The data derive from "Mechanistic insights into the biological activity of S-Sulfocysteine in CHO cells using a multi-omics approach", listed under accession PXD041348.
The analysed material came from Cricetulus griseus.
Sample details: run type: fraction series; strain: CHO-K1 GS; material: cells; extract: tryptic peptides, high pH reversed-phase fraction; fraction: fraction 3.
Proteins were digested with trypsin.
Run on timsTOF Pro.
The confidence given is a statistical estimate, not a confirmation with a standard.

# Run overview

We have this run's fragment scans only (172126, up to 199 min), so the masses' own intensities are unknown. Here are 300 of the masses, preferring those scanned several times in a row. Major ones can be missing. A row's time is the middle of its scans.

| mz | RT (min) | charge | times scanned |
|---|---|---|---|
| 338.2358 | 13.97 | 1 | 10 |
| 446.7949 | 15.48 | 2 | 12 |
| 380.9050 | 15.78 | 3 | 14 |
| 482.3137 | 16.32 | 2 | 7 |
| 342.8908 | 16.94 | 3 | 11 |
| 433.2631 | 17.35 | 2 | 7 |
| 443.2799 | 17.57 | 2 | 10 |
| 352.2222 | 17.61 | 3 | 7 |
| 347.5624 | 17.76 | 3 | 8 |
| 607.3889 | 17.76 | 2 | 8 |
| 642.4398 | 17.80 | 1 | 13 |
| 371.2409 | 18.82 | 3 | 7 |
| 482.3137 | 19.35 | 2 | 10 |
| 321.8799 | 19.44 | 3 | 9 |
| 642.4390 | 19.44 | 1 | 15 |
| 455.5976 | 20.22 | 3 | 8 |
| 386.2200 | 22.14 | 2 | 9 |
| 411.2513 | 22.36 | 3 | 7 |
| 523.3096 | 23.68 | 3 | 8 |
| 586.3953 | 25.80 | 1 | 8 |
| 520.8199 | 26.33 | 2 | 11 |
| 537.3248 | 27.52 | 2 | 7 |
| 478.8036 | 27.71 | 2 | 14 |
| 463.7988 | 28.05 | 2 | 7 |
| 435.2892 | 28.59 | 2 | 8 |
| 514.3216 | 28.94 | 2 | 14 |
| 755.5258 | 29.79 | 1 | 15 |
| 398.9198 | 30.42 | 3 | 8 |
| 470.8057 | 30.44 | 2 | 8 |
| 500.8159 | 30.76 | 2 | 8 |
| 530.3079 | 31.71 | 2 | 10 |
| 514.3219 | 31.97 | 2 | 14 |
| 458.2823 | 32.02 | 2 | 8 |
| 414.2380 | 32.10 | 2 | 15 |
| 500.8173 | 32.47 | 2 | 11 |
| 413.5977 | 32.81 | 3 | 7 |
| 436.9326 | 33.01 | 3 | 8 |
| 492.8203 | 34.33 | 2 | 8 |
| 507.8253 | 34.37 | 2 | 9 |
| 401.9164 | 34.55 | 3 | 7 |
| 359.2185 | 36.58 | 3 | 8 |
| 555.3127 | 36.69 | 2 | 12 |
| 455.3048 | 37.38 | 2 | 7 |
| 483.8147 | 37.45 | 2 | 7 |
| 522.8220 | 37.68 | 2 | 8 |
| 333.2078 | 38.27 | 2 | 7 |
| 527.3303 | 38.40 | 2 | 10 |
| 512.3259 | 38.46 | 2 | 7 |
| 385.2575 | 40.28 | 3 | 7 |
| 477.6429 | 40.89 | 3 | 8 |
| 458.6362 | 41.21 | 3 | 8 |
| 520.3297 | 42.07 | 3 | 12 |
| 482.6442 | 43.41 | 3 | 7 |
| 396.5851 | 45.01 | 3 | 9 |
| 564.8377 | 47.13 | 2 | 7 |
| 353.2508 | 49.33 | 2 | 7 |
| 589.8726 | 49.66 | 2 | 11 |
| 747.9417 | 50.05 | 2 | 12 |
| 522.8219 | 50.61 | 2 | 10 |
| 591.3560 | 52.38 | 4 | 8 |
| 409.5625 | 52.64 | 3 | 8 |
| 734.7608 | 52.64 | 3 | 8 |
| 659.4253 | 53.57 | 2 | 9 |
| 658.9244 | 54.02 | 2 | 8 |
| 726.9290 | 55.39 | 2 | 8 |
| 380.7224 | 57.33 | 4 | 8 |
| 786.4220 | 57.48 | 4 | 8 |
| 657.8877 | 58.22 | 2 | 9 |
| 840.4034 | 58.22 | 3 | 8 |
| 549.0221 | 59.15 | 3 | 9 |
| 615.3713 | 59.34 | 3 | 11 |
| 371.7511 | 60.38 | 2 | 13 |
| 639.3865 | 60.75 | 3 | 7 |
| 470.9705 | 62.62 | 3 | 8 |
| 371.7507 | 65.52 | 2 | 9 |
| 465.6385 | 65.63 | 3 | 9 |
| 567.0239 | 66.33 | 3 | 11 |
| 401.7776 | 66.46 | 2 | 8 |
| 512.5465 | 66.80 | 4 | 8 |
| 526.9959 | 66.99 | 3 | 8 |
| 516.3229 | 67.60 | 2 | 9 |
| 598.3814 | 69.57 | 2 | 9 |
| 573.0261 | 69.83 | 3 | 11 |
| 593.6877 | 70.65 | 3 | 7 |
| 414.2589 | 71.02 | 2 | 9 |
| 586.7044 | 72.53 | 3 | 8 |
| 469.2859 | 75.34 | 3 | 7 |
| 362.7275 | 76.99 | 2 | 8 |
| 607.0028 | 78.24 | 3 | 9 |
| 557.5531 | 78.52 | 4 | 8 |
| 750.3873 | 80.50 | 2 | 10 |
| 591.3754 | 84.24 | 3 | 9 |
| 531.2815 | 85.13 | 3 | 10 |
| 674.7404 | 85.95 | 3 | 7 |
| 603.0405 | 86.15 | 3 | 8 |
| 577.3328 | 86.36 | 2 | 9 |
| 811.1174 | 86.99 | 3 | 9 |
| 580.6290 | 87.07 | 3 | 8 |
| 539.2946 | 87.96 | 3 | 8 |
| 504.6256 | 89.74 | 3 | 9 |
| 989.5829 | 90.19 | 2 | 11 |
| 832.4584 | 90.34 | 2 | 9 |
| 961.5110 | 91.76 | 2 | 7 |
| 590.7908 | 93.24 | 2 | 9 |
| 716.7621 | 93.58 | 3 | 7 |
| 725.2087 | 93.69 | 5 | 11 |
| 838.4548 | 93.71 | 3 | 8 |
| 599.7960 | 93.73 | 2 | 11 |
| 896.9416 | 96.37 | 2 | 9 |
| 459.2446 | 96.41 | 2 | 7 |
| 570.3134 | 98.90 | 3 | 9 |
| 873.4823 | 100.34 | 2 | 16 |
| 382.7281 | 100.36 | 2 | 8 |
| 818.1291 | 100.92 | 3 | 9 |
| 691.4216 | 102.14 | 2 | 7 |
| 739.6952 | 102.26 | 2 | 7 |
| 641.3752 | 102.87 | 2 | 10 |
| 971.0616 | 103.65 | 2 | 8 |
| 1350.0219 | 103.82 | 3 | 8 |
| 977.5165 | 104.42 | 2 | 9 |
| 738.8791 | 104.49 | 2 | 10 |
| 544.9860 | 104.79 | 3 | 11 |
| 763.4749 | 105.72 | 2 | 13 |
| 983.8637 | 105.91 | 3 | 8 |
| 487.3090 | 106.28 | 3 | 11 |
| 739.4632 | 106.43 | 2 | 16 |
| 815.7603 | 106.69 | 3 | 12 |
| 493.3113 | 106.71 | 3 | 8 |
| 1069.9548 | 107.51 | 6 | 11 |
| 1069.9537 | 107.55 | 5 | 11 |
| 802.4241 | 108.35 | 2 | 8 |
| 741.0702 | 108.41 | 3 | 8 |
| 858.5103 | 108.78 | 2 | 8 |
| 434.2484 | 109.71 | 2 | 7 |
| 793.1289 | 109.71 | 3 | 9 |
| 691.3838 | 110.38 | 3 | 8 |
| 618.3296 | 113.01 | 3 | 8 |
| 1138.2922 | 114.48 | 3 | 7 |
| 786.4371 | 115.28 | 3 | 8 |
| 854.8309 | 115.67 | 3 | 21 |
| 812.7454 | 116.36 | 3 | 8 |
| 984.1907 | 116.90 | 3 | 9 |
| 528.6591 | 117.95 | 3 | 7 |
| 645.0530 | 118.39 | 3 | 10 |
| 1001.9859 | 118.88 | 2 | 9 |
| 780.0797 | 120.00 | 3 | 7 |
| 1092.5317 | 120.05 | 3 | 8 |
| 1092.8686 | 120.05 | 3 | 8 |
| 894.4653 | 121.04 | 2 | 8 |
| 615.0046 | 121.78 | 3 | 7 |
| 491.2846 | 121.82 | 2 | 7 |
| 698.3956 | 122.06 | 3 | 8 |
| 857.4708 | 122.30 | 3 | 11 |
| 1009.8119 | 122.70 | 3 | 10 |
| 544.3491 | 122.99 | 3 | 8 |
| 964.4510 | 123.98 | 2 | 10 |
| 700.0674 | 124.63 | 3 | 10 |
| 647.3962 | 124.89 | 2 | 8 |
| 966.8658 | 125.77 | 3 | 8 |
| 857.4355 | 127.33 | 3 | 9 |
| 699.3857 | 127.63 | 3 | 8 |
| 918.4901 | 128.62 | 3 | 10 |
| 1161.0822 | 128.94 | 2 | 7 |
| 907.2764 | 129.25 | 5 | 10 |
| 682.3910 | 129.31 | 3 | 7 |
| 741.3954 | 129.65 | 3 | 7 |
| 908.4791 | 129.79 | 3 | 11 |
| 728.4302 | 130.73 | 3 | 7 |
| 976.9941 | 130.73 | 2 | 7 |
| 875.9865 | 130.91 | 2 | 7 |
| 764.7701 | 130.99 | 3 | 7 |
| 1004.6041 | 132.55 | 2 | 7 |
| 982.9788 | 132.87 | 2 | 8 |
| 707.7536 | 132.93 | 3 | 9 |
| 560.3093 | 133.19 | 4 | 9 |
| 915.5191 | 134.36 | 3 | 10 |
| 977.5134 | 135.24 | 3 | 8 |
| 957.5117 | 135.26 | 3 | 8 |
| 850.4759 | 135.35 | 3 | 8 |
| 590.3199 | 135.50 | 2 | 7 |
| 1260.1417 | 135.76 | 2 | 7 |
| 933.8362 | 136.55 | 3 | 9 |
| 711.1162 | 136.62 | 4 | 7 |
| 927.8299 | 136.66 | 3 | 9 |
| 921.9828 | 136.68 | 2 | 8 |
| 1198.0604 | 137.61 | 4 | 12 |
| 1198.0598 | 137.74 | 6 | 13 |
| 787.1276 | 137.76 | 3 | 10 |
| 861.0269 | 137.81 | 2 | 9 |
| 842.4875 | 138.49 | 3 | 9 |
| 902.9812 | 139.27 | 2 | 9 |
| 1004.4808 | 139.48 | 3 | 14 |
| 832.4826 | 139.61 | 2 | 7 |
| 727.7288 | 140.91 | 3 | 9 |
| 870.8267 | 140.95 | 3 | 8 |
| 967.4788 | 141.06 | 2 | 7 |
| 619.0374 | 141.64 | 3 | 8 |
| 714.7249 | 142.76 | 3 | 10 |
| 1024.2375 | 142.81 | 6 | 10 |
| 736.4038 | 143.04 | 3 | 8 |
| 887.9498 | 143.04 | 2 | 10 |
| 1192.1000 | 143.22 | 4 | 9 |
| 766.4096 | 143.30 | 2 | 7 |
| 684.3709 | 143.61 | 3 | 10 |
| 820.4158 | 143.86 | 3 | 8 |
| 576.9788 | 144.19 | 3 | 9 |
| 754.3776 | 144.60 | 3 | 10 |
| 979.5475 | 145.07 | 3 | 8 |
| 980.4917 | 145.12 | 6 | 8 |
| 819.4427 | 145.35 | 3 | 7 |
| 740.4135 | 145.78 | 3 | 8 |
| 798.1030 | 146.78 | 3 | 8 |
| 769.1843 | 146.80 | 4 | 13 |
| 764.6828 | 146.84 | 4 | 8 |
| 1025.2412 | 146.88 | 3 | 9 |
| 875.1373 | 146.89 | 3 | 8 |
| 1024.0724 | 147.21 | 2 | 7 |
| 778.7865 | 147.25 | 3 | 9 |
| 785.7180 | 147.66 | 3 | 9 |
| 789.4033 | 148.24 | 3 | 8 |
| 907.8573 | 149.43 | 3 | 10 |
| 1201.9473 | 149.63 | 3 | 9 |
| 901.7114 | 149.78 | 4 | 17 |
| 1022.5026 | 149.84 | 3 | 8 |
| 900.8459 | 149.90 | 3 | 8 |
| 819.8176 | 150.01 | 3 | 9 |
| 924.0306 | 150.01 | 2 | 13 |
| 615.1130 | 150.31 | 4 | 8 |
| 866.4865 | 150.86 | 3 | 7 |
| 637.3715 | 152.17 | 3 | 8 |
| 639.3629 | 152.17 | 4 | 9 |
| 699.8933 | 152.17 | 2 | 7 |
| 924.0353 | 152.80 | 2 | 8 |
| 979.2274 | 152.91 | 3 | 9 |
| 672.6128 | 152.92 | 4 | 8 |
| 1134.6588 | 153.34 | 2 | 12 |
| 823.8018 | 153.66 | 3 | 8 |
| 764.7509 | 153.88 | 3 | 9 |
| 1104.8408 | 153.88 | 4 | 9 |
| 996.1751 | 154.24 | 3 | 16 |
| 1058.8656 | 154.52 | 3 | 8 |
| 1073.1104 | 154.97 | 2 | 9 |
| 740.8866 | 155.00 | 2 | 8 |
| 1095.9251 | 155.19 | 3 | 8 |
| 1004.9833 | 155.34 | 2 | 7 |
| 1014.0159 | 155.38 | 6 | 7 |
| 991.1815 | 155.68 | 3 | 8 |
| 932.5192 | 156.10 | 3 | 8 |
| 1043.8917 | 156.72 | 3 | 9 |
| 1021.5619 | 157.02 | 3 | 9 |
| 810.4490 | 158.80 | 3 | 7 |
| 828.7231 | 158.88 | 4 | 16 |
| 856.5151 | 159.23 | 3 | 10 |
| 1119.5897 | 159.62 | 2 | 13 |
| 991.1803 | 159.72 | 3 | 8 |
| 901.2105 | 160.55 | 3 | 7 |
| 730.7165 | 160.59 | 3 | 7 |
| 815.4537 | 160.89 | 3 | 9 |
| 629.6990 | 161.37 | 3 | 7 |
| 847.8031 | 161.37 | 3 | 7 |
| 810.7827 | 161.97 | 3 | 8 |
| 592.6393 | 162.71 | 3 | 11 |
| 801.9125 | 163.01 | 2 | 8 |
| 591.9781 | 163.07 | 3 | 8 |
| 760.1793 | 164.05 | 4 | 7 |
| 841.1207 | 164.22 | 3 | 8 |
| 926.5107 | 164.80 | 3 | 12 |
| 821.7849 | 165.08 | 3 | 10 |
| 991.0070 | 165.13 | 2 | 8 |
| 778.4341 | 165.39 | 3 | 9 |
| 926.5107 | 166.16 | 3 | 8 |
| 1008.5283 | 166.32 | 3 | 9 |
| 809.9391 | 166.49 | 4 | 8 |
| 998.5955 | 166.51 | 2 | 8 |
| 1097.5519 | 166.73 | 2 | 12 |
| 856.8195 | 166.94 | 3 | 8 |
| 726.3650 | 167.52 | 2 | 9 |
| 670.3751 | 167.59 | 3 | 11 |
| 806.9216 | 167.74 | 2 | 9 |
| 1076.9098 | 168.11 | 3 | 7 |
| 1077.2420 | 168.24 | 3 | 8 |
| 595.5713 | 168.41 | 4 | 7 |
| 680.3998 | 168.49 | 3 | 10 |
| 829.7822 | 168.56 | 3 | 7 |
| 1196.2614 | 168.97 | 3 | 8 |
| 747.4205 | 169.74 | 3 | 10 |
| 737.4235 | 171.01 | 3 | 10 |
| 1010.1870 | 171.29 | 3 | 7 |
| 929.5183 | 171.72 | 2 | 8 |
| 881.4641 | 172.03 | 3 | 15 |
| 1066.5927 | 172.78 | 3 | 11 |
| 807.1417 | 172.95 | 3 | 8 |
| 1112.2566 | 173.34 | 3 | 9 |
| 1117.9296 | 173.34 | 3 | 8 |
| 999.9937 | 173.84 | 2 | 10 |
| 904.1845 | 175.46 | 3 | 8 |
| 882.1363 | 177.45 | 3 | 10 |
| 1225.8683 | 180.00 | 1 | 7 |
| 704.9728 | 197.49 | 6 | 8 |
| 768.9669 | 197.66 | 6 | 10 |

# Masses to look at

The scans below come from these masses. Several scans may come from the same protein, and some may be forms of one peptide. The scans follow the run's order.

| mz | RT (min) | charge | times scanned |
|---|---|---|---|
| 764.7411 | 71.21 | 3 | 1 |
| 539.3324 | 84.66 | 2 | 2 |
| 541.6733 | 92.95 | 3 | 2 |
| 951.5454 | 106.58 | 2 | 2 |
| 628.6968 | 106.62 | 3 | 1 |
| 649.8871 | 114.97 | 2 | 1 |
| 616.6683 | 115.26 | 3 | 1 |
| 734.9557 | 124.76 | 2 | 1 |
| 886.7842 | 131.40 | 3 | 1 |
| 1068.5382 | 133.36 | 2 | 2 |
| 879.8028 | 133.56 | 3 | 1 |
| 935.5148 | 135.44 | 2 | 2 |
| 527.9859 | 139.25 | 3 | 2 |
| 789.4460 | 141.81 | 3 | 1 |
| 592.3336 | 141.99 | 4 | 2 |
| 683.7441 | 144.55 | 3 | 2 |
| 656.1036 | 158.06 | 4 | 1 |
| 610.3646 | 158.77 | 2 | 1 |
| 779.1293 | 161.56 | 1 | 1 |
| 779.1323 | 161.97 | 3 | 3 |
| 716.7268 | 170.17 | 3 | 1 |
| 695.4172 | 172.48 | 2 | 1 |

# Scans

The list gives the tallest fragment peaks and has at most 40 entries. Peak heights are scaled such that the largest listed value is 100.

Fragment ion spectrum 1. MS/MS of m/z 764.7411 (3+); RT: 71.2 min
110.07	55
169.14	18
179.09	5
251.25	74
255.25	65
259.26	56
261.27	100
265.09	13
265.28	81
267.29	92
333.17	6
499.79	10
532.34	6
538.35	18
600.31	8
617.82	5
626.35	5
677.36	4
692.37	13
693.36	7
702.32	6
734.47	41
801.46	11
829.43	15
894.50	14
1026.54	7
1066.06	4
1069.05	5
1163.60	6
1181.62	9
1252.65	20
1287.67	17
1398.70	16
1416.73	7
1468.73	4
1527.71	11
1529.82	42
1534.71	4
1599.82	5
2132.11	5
Fragment annotation: y2 at 538.35, y4 at 734.47, y5 at 894.50, b2 at 532.34, b3 at 692.37, b4 at 829.43, b8++ at 600.31, b10 at 1398.70, y8-NH3 at 1163.60, b9-H2O at 1252.65, immonium H at 110.07
What it could be:
#1 (+304.21)-NLC(+57.02)HPVSSAQC(+57.02)PVSK(+304.21): very strong
From: WD repeat-containing protein 73 (H671_3g8648, A0A061IG03)

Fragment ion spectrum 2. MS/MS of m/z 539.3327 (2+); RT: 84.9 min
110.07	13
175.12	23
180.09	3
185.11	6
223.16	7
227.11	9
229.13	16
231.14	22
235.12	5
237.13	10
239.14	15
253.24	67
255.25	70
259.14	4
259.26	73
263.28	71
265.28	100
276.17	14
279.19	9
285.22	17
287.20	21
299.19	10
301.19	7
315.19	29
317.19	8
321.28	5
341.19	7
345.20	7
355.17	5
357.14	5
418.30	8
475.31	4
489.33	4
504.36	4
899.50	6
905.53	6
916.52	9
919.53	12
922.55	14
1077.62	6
Fragment annotation: y1 at 175.12, y2 at 276.17, b1 at 418.30, b2 at 475.31, y2-NH3 at 259.14
What it could be:
#1 (+304.21)-LGLVDTR: weak
#2 (+304.21)-LAAEITR: very weak
#3 (+304.21)-LVVADTR: very weak
More than one peptide fits the precursor and some of the fragments.
From: WD repeat-containing protein 73 (H671_3g8648, A0A061IG03), if the peptide is right

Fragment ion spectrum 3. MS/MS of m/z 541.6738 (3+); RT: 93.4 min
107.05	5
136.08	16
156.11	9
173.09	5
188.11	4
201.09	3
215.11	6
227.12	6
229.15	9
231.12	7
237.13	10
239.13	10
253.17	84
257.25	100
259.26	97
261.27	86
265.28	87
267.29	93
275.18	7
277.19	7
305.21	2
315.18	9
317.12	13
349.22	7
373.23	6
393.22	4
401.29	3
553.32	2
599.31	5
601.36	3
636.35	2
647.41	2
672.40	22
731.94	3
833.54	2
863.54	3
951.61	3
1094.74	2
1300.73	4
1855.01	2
Fragment annotation: y3 at 401.29, y5 at 601.36, y6 at 672.40, b3 at 951.61, whole tag at 305.21
What it could be:
#1 (+304.21)-K(+304.21)VDAAELLR: strong
From: Nuclear pore complex protein Nup160 (Nup160, A0A8C2MZK6)

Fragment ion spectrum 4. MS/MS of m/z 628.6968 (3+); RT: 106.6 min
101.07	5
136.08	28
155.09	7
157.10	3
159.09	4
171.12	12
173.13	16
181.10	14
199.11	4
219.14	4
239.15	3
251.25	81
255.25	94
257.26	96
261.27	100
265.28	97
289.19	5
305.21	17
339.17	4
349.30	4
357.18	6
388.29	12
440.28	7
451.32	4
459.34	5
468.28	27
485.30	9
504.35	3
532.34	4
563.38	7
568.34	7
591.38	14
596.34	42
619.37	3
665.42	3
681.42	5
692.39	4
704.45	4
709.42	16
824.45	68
Fragment annotation: y1 at 451.32, y3 at 591.38, b1 at 468.28, b2 at 596.34, b3 at 709.42, b4 at 824.45, y2-H2O at 504.35, b3-NH3 at 692.39, a1 at 440.28, a2 at 568.34, a3 at 681.42, internal QLD at 357.18, immonium Q at 101.07, immonium Y at 136.08, whole tag at 305.21
What it could be:
#1 (+304.21)-YQLDPTASIS(-18.01)AK(+304.21): moderate
From: Non-selective voltage-gated ion channel VDAC2 (Vdac2, G3GWR2), if the peptide is right

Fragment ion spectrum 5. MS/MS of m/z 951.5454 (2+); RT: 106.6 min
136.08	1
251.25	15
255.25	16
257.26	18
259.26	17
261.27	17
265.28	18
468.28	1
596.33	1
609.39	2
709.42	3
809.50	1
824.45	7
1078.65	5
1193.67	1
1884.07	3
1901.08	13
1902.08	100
Fragment annotation: y3 at 609.39, y5 at 809.50, y8 at 1078.65, y9 at 1193.67, b1 at 468.28, b2 at 596.33, b3 at 709.42, b4 at 824.45, p at 1902.08, immonium Y at 136.08
What it could be:
#1 (+304.21)-YQLDPTASISAK(+304.21): strong
From: Non-selective voltage-gated ion channel VDAC2 (Vdac2, G3GWR2)

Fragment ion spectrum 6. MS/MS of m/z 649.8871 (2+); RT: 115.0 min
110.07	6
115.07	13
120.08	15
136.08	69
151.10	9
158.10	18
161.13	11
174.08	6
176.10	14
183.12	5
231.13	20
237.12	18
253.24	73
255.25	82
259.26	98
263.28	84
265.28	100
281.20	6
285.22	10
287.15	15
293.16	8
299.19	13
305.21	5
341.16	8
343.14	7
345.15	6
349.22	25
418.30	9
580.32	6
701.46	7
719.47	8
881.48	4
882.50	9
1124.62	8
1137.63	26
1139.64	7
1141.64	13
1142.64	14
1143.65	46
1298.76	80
Fragment annotation: -
What it could be: none found

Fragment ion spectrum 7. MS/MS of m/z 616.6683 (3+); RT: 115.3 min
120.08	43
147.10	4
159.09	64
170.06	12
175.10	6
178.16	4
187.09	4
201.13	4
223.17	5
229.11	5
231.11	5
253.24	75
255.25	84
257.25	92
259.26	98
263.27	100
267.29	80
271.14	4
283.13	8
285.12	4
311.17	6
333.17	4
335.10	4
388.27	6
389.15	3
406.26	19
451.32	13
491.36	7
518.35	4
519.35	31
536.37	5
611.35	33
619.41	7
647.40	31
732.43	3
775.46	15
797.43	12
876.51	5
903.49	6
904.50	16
Fragment annotation: y1 at 451.32, y2 at 611.35, y3 at 797.43, b1 at 406.26, b2 at 519.35, b3 at 647.40, b4 at 775.46, b5 at 904.50, a3 at 619.41, a5 at 876.51, immonium F at 120.08, immonium W at 159.09
What it could be:
#1 (+304.21)-TLQQEFWC(+57.02)K(+304.21): very strong
From: Nuclear pore complex protein Nup160 (Nup160, A0A8C2MZK6)

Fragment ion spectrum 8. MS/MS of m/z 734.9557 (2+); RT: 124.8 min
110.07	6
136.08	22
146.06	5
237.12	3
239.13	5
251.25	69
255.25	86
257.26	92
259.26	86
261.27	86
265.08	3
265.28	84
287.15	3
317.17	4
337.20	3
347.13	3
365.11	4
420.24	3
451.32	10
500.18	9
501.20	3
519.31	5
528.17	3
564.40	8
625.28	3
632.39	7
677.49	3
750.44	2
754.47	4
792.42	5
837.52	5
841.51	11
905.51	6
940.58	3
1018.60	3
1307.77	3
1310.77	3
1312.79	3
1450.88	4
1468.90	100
Fragment annotation: y1 at 451.32, y2 at 564.40, y3 at 677.49, y4 at 837.52, b1 at 420.24, b2 at 519.31, b3 at 632.39, b4 at 792.42, b5 at 905.51, b6 at 1018.60, p at 1468.90
What it could be:
#1 (+304.21)-DVIC(+57.02)LIK(+304.21): strong
From: Nuclear pore complex protein Nup160 (Nup160, A0A8C2MZK6)

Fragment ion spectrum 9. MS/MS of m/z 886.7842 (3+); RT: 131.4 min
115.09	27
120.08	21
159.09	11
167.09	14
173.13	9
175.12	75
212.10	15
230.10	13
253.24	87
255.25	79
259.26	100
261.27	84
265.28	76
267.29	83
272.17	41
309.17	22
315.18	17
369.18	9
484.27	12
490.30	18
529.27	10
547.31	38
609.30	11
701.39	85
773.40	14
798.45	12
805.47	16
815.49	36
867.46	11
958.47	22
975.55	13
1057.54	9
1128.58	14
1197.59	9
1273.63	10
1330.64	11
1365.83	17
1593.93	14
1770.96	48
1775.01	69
Fragment annotation: y1 at 175.12, y2 at 272.17, y6 at 773.40, y11 at 1273.63, y12 at 1330.64, b2 at 490.30, b3 at 547.31, b5 at 701.39, b6 at 798.45, b7 at 958.47, b8 at 1057.54, b9 at 1128.58, y3-H2O at 369.18, b10-H2O at 1197.59, internal GPG at 212.10
What it could be:
#1 (+304.21)-GQGPGPC(+57.02)VASLGSDGQLC(+57.02)LLDPR: very strong
From: WD repeat-containing protein 73 (H671_3g8648, A0A061IG03)

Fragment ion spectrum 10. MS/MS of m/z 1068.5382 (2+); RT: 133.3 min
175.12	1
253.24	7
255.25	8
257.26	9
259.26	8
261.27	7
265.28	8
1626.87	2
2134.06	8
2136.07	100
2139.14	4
Fragment annotation: y1 at 175.12, p at 2136.07
What it could be:
#1 (+304.21)-WAPLEAFSPSPDSSGQR: weak
From: WD repeat-containing protein 73 (H671_3g8648, A0A061IG03), if the peptide is right

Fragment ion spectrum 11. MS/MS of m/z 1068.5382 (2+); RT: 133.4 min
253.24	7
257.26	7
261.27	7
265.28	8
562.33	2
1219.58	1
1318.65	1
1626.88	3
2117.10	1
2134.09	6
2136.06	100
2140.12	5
Fragment annotation: b2 at 562.33, p at 2136.06
What it could be:
#1 (+304.21)-WAPLEAFSPSPDSSGQR: weak
From: WD repeat-containing protein 73 (H671_3g8648, A0A061IG03), if the peptide is right

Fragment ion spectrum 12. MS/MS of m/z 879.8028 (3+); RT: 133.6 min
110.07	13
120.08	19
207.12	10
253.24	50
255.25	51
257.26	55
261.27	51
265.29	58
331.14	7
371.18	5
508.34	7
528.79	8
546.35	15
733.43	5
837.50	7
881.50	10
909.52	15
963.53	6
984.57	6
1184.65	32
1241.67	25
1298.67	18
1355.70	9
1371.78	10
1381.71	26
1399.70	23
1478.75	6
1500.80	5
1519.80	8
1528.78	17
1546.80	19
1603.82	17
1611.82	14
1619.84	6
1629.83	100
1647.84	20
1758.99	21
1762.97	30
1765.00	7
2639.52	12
Fragment annotation: y2 at 508.34, y5 at 837.50, y6 at 984.57, b4 at 733.43, b6 at 963.53, immonium F at 120.08
What it could be:
#1 (+304.21)-SELVTESQM(+15.99)QSIFTDIGK(+304.21): strong
From: Nuclear pore complex protein Nup160 (Nup160, A0A8C2MZK6)

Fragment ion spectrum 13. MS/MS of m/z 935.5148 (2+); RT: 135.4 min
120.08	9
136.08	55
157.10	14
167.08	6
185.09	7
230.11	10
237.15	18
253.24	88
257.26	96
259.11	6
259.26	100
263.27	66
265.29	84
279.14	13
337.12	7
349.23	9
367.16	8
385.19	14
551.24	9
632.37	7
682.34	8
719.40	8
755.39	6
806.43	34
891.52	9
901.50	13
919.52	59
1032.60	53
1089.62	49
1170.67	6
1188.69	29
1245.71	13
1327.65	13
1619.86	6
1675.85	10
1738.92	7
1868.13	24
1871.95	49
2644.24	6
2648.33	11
Fragment annotation: y6 at 682.34, b3 at 632.37, b4 at 719.40, b5 at 806.43, b6 at 919.52, b7 at 1032.60, b8 at 1089.62, b9 at 1188.69, b10 at 1245.71, b14 at 1738.92, b6-H2O at 901.50, b9-H2O at 1170.67, b13-H2O at 1619.86, a6 at 891.52, immonium Y at 136.08
What it could be:
#1 (+304.21)-VNNSSLIGVGYTQTL: very strong
From: Non-selective voltage-gated ion channel VDAC2 (Vdac2, G3GWR2)

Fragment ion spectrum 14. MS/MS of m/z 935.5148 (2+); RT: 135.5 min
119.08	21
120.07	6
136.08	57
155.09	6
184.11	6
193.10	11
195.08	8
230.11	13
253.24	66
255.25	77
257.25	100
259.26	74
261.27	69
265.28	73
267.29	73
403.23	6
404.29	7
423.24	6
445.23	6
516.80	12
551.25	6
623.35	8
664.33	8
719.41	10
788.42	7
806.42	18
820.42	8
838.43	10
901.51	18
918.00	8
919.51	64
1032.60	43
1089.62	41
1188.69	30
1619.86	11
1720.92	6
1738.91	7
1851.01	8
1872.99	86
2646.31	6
The same precursor as scan 13 and at about the same time. The peaks in common include scan 13's b4, b5, b6, b7, b8, b9 and b14.
Fragment annotation: y8 at 838.43, b1 at 404.29, b4 at 719.41, b5 at 806.42, b6 at 919.51, b7 at 1032.60, b8 at 1089.62, b9 at 1188.69, b14 at 1738.91, y4-NH3 at 445.23, y6-H2O at 664.33, y8-H2O at 820.42, b5-H2O at 788.42, b6-H2O at 901.51, b13-H2O at 1619.86, b14-H2O at 1720.92, immonium Y at 136.08
What it could be:
#1 (+304.21)-VNNSSLIGVGYTQTL: very strong
From: Non-selective voltage-gated ion channel VDAC2 (Vdac2, G3GWR2)

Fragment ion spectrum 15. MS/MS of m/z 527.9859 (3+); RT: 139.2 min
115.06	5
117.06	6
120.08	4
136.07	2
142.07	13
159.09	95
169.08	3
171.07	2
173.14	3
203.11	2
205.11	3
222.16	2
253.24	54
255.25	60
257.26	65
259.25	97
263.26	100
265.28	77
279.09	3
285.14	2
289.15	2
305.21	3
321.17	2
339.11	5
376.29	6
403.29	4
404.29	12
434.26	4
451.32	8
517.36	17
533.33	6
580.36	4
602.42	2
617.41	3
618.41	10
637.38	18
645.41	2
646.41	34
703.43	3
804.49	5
Fragment annotation: y1 at 451.32, y2 at 580.36, y3 at 637.38, b1 at 404.29, b2 at 517.36, b3 at 646.41, a1 at 376.29, a3 at 618.41, immonium W at 159.09, whole tag at 305.21
What it could be:
#1 (+304.21)-VLEWIGEK(+304.21): very strong
From: WD repeat-containing protein 73 (H671_3g8648, A0A061IG03)

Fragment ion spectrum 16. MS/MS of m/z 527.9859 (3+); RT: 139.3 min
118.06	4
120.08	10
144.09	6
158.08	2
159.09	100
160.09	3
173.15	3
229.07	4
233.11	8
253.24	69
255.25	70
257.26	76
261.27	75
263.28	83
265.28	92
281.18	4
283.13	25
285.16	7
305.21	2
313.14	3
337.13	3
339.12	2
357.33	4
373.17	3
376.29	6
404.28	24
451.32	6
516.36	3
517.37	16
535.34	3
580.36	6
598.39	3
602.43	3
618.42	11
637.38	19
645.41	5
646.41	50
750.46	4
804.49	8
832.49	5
Same precursor as scan 15 and at about the same time. The peaks in common include scan 15's b1, b2, b3, y1, y2 and y3.
Fragment annotation: y1 at 451.32, y2 at 580.36, y3 at 637.38, y4 at 750.46, b1 at 404.28, b2 at 517.37, b3 at 646.41, b4 at 832.49, a1 at 376.29, a3 at 618.42, a4 at 804.49, immonium W at 159.09, whole tag at 305.21
What it could be:
#1 (+304.21)-VLEWIGEK(+304.21): very strong
From: WD repeat-containing protein 73 (H671_3g8648, A0A061IG03)

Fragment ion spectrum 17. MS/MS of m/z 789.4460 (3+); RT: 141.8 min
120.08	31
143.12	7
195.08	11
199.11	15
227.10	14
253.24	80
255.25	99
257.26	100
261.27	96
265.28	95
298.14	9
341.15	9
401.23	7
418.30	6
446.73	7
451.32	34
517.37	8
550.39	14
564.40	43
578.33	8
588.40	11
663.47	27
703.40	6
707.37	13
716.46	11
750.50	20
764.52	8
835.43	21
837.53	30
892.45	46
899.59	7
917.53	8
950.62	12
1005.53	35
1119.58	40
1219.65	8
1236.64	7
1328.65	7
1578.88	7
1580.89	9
Fragment annotation: y1 at 451.32, y2 at 564.40, y3 at 663.47, y4 at 750.50, y5 at 837.53, y6 at 950.62, b1 at 418.30, b2 at 578.33, b3 at 707.37, b4 at 835.43, b5 at 892.45, b6 at 1005.53, b7 at 1119.58, b9-NH3 at 1328.65, internal PEA at 298.14
What it could be:
#1 (+304.21)-LC(+57.02)EQGINPEALSSVIK(+304.21): very strong
From: Mitotic spindle organizing protein 1 (A0A8C2L8P2)

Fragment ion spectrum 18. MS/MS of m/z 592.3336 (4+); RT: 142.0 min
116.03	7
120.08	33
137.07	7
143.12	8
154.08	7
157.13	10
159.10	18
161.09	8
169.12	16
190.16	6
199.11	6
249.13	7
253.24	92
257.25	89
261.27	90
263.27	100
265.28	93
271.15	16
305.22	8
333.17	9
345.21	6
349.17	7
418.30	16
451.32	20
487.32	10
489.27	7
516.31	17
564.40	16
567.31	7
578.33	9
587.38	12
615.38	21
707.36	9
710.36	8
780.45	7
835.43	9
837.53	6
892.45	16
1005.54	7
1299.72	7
Same neutral mass as scan 17, in a different charge state and at about the same time. Recurring here: that scan's b2, b3, b4, b5, b6, y1, y2 and y5.
Fragment annotation: y1 at 451.32, y2 at 564.40, y5 at 837.53, b1 at 418.30, b2 at 578.33, b3 at 707.36, b4 at 835.43, b5 at 892.45, b6 at 1005.54, y9-H2O++ at 615.38, whole tag at 305.22
What it could be:
#1 (+304.21)-LC(+57.02)EQGINPEALSSVIK(+304.21): very strong
From: Mitotic spindle organizing protein 1 (A0A8C2L8P2)

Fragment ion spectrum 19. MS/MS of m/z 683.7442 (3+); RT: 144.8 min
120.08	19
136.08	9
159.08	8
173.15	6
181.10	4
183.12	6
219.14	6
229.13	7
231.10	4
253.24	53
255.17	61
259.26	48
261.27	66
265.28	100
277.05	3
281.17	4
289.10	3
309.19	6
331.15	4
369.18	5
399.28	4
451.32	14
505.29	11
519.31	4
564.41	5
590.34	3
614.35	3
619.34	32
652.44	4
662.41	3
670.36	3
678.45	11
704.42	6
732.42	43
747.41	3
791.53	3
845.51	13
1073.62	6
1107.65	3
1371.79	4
Fragment annotation: y1 at 451.32, y2 at 564.41, y3 at 678.45, y4 at 791.53, b2 at 505.29, b3 at 619.34, b4 at 732.42, b5 at 845.51, b7 at 1073.62, b10 at 1371.79, a4 at 704.42
What it could be:
#1 (+304.21)-AENLLLDANLNIK(+304.21): very strong
From: Serine/threonine-protein kinase SIK3 (A0A8C2LEI3)

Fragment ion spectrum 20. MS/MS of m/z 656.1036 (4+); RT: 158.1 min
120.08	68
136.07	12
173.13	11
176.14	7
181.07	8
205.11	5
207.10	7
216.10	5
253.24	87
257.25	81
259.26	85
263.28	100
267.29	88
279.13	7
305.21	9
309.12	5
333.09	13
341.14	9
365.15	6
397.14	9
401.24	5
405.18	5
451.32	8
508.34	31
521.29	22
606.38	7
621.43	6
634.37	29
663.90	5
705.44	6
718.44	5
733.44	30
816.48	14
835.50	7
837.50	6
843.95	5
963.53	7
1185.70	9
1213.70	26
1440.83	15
Compared with scan 12, the neutral mass is about 16.00 Da lighter. Shared peaks include that scan's b4, b6, y2 and y5.
Fragment annotation: y1 at 451.32, y2 at 508.34, y3 at 621.43, y5 at 837.50, b2 at 521.29, b3 at 634.37, b4 at 733.44, b6 at 963.53, y4-H2O at 718.44, b5-H2O at 816.48, a3 at 606.38, immonium F at 120.08, whole tag at 305.21
What it could be:
#1 (+304.21)-SELVTESQMQSIFTDIGK(+304.21): strong
From: Nuclear pore complex protein Nup160 (Nup160, A0A8C2MZK6)

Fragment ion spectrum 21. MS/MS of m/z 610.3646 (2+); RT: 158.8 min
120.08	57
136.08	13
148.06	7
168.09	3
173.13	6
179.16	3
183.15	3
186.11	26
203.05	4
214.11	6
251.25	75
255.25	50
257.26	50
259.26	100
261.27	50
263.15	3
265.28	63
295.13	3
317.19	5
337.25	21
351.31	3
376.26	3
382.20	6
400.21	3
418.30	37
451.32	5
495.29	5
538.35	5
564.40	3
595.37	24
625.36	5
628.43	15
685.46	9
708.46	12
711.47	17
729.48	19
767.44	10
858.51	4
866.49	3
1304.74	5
Fragment annotation: y1 at 148.06, y2 at 295.13, b1 at 418.30, b3 at 628.43, b4 at 729.48, b4-H2O at 711.47, immonium F at 120.08
What it could be:
#1 (+304.21)-LPLTPVFE: very strong
From: Nuclear pore complex protein Nup160 (Nup160, A0A8C2MZK6)

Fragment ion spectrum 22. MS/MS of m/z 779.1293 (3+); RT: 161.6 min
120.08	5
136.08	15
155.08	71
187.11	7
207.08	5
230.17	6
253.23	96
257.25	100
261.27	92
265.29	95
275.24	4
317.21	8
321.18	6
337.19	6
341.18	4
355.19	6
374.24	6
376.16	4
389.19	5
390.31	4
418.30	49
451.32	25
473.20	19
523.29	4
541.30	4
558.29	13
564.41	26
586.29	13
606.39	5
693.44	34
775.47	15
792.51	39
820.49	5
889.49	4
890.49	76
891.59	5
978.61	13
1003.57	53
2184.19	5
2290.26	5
Fragment annotation: y1 at 451.32, y2 at 564.41, y3 at 693.44, y4 at 792.51, y5 at 891.59, y6 at 978.61, b1 at 418.30, b4 at 775.47, b5 at 890.49, b6 at 1003.57, a1 at 390.31, internal PPYD at 473.20, internal PGVTSV at 541.30, internal PPYDL at 586.29, immonium Y at 136.08
What it could be:
#1 (+304.21)-LPPYDLPGVTSVVELK(+304.21): very strong
From: Nuclear pore complex protein Nup160 (Nup160, A0A8C2MZK6)

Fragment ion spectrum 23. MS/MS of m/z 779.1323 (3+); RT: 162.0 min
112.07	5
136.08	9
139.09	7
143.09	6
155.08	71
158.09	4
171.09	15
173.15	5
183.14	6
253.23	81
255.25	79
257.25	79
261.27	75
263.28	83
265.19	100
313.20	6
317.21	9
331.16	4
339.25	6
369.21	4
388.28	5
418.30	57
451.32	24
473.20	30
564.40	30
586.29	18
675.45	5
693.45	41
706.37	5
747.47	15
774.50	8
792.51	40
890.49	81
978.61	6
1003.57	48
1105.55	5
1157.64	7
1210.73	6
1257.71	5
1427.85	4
The same precursor as scan 22 and at about the same time. The peaks in common include scan 22's b1, b5, b6, y1, y2, y3, y4 and y6.
Fragment annotation: y1 at 451.32, y2 at 564.40, y3 at 693.45, y4 at 792.51, y6 at 978.61, b1 at 418.30, b5 at 890.49, b6 at 1003.57, b8 at 1157.64, y4-H2O at 774.50, internal PPYD at 473.20, internal PPYDL at 586.29, immonium Y at 136.08
What it could be:
#1 (+304.21)-LPPYDLPGVTSVVELK(+304.21): very strong
From: Nuclear pore complex protein Nup160 (Nup160, A0A8C2MZK6)

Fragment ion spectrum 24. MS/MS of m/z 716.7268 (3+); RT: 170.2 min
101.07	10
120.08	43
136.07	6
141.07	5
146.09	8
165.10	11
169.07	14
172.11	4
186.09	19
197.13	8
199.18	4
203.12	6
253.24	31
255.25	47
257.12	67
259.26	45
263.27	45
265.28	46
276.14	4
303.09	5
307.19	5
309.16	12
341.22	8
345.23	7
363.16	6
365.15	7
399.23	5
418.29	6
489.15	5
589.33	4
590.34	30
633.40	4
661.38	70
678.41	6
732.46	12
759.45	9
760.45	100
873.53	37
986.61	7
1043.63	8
Fragment annotation: b3 at 590.34, b4 at 661.38, b5 at 760.45, b6 at 873.53, b7 at 986.61, b8 at 1043.63, a5 at 732.46, internal GAG at 186.09, internal AGQ at 257.12, immonium Q at 101.07, immonium F at 120.08
What it could be:
#1 (+304.21)-LGDAVILGAGQLFQAQQD: moderate
From: Nuclear pore complex protein Nup160 (Nup160, A0A8C2MZK6), if the peptide is right

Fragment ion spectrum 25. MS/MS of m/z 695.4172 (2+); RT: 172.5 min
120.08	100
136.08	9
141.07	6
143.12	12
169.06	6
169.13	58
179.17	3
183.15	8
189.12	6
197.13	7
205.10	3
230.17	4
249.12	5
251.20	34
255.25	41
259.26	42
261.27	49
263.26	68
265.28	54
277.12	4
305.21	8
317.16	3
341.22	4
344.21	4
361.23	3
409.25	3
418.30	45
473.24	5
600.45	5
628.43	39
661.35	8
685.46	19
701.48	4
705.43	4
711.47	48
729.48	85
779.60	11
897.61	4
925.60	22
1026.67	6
Compared with scan 21, this peptide measures about 170.11 Da heavier. Recurring here: that scan's b1, b3 and b4.
Fragment annotation: y2 at 189.12, y6 at 661.35, b1 at 418.30, b3 at 628.43, b4 at 729.48, b6 at 925.60, b4-H2O at 711.47, a4 at 701.48, a6 at 897.61, internal PV-CO at 169.13, internal PV at 197.13, internal PLTP at 409.25, internal PVFE at 473.24, immonium F at 120.08, whole tag at 305.21
What it could be:
#1 (+304.21)-LPLTPVFEGL: very strong
From: Nuclear pore complex protein Nup160 (Nup160, A0A8C2MZK6)

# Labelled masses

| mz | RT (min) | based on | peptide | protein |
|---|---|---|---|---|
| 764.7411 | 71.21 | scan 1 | (+304.21)-NLC(+57.02)HPVSSAQC(+57.02)PVSK(+304.21) | WD repeat-containing protein 73 (A0A061IG03) |
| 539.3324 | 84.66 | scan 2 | (+304.21)-LGLVDTR (uncertain) | WD repeat-containing protein 73 (A0A061IG03), if the peptide is right |
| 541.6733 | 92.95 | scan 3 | (+304.21)-K(+304.21)VDAAELLR | Nup160 |
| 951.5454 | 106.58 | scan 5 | (+304.21)-YQLDPTASISAK(+304.21) | Vdac2 |
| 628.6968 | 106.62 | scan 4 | (+304.21)-YQLDPTASIS(-18.01)AK(+304.21) (uncertain) | Vdac2, if the peptide is right |
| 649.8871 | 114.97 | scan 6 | unknown | - |
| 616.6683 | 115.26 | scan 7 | (+304.21)-TLQQEFWC(+57.02)K(+304.21) | Nup160 |
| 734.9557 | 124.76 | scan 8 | (+304.21)-DVIC(+57.02)LIK(+304.21) | Nup160 |
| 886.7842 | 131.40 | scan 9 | (+304.21)-GQGPGPC(+57.02)VASLGSDGQLC(+57.02)LLDPR | WD repeat-containing protein 73 (A0A061IG03) |
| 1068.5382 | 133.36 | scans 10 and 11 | (+304.21)-WAPLEAFSPSPDSSGQR (uncertain) | WD repeat-containing protein 73 (A0A061IG03), if the peptide is right |
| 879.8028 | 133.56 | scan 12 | (+304.21)-SELVTESQM(+15.99)QSIFTDIGK(+304.21) | Nup160 |
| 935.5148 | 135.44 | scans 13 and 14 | (+304.21)-VNNSSLIGVGYTQTL | Vdac2 |
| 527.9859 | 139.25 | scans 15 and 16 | (+304.21)-VLEWIGEK(+304.21) | WD repeat-containing protein 73 (A0A061IG03) |
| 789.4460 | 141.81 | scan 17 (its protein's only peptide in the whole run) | (+304.21)-LC(+57.02)EQGINPEALSSVIK(+304.21) | Mitotic spindle organizing protein 1 (A0A8C2L8P2) (rests on one peptide) |
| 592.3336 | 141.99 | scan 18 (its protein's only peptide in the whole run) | (+304.21)-LC(+57.02)EQGINPEALSSVIK(+304.21) | Mitotic spindle organizing protein 1 (A0A8C2L8P2) (rests on one peptide) |
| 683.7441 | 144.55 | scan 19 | (+304.21)-AENLLLDANLNIK(+304.21) | Serine/threonine-protein kinase SIK3 (A0A8C2LEI3) |
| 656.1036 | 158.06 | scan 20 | (+304.21)-SELVTESQMQSIFTDIGK(+304.21) | Nup160 |
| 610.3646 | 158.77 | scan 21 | (+304.21)-LPLTPVFE | Nup160 |
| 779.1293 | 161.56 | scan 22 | (+304.21)-LPPYDLPGVTSVVELK(+304.21) | Nup160 |
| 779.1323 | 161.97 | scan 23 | (+304.21)-LPPYDLPGVTSVVELK(+304.21) | Nup160 |
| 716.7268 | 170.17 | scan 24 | (+304.21)-LGDAVILGAGQLFQAQQD (uncertain) | Nup160, if the peptide is right |
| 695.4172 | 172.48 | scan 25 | (+304.21)-LPLTPVFEGL | Nup160 |

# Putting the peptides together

- Scans 1, 9, 15 and 16: 3 peptides of WD repeat-containing protein 73 (H671_3g8648, A0A061IG03). These scans cover residues 29-36 and 272-309 of its 410 residues. Scans 2, 10 and 11 may belong here too.
- Scans 3, 7, 8, 12, 20, 21, 22, 23 and 25: 7 peptides of Nuclear pore complex protein Nup160 (Nup160, A0A8C2MZK6). These scans cover residues 141-158, 209-224, 488-496, 568-574, 1203-1212 and 1297-1305 of its 1402 residues. Scan 24 may belong here too.
- Scans 5, 13 and 14: 2 peptides of Non-selective voltage-gated ion channel VDAC2 (Vdac2, G3GWR2). These scans cover residues 237-263 of its 295 residues. Scan 4 may belong here too.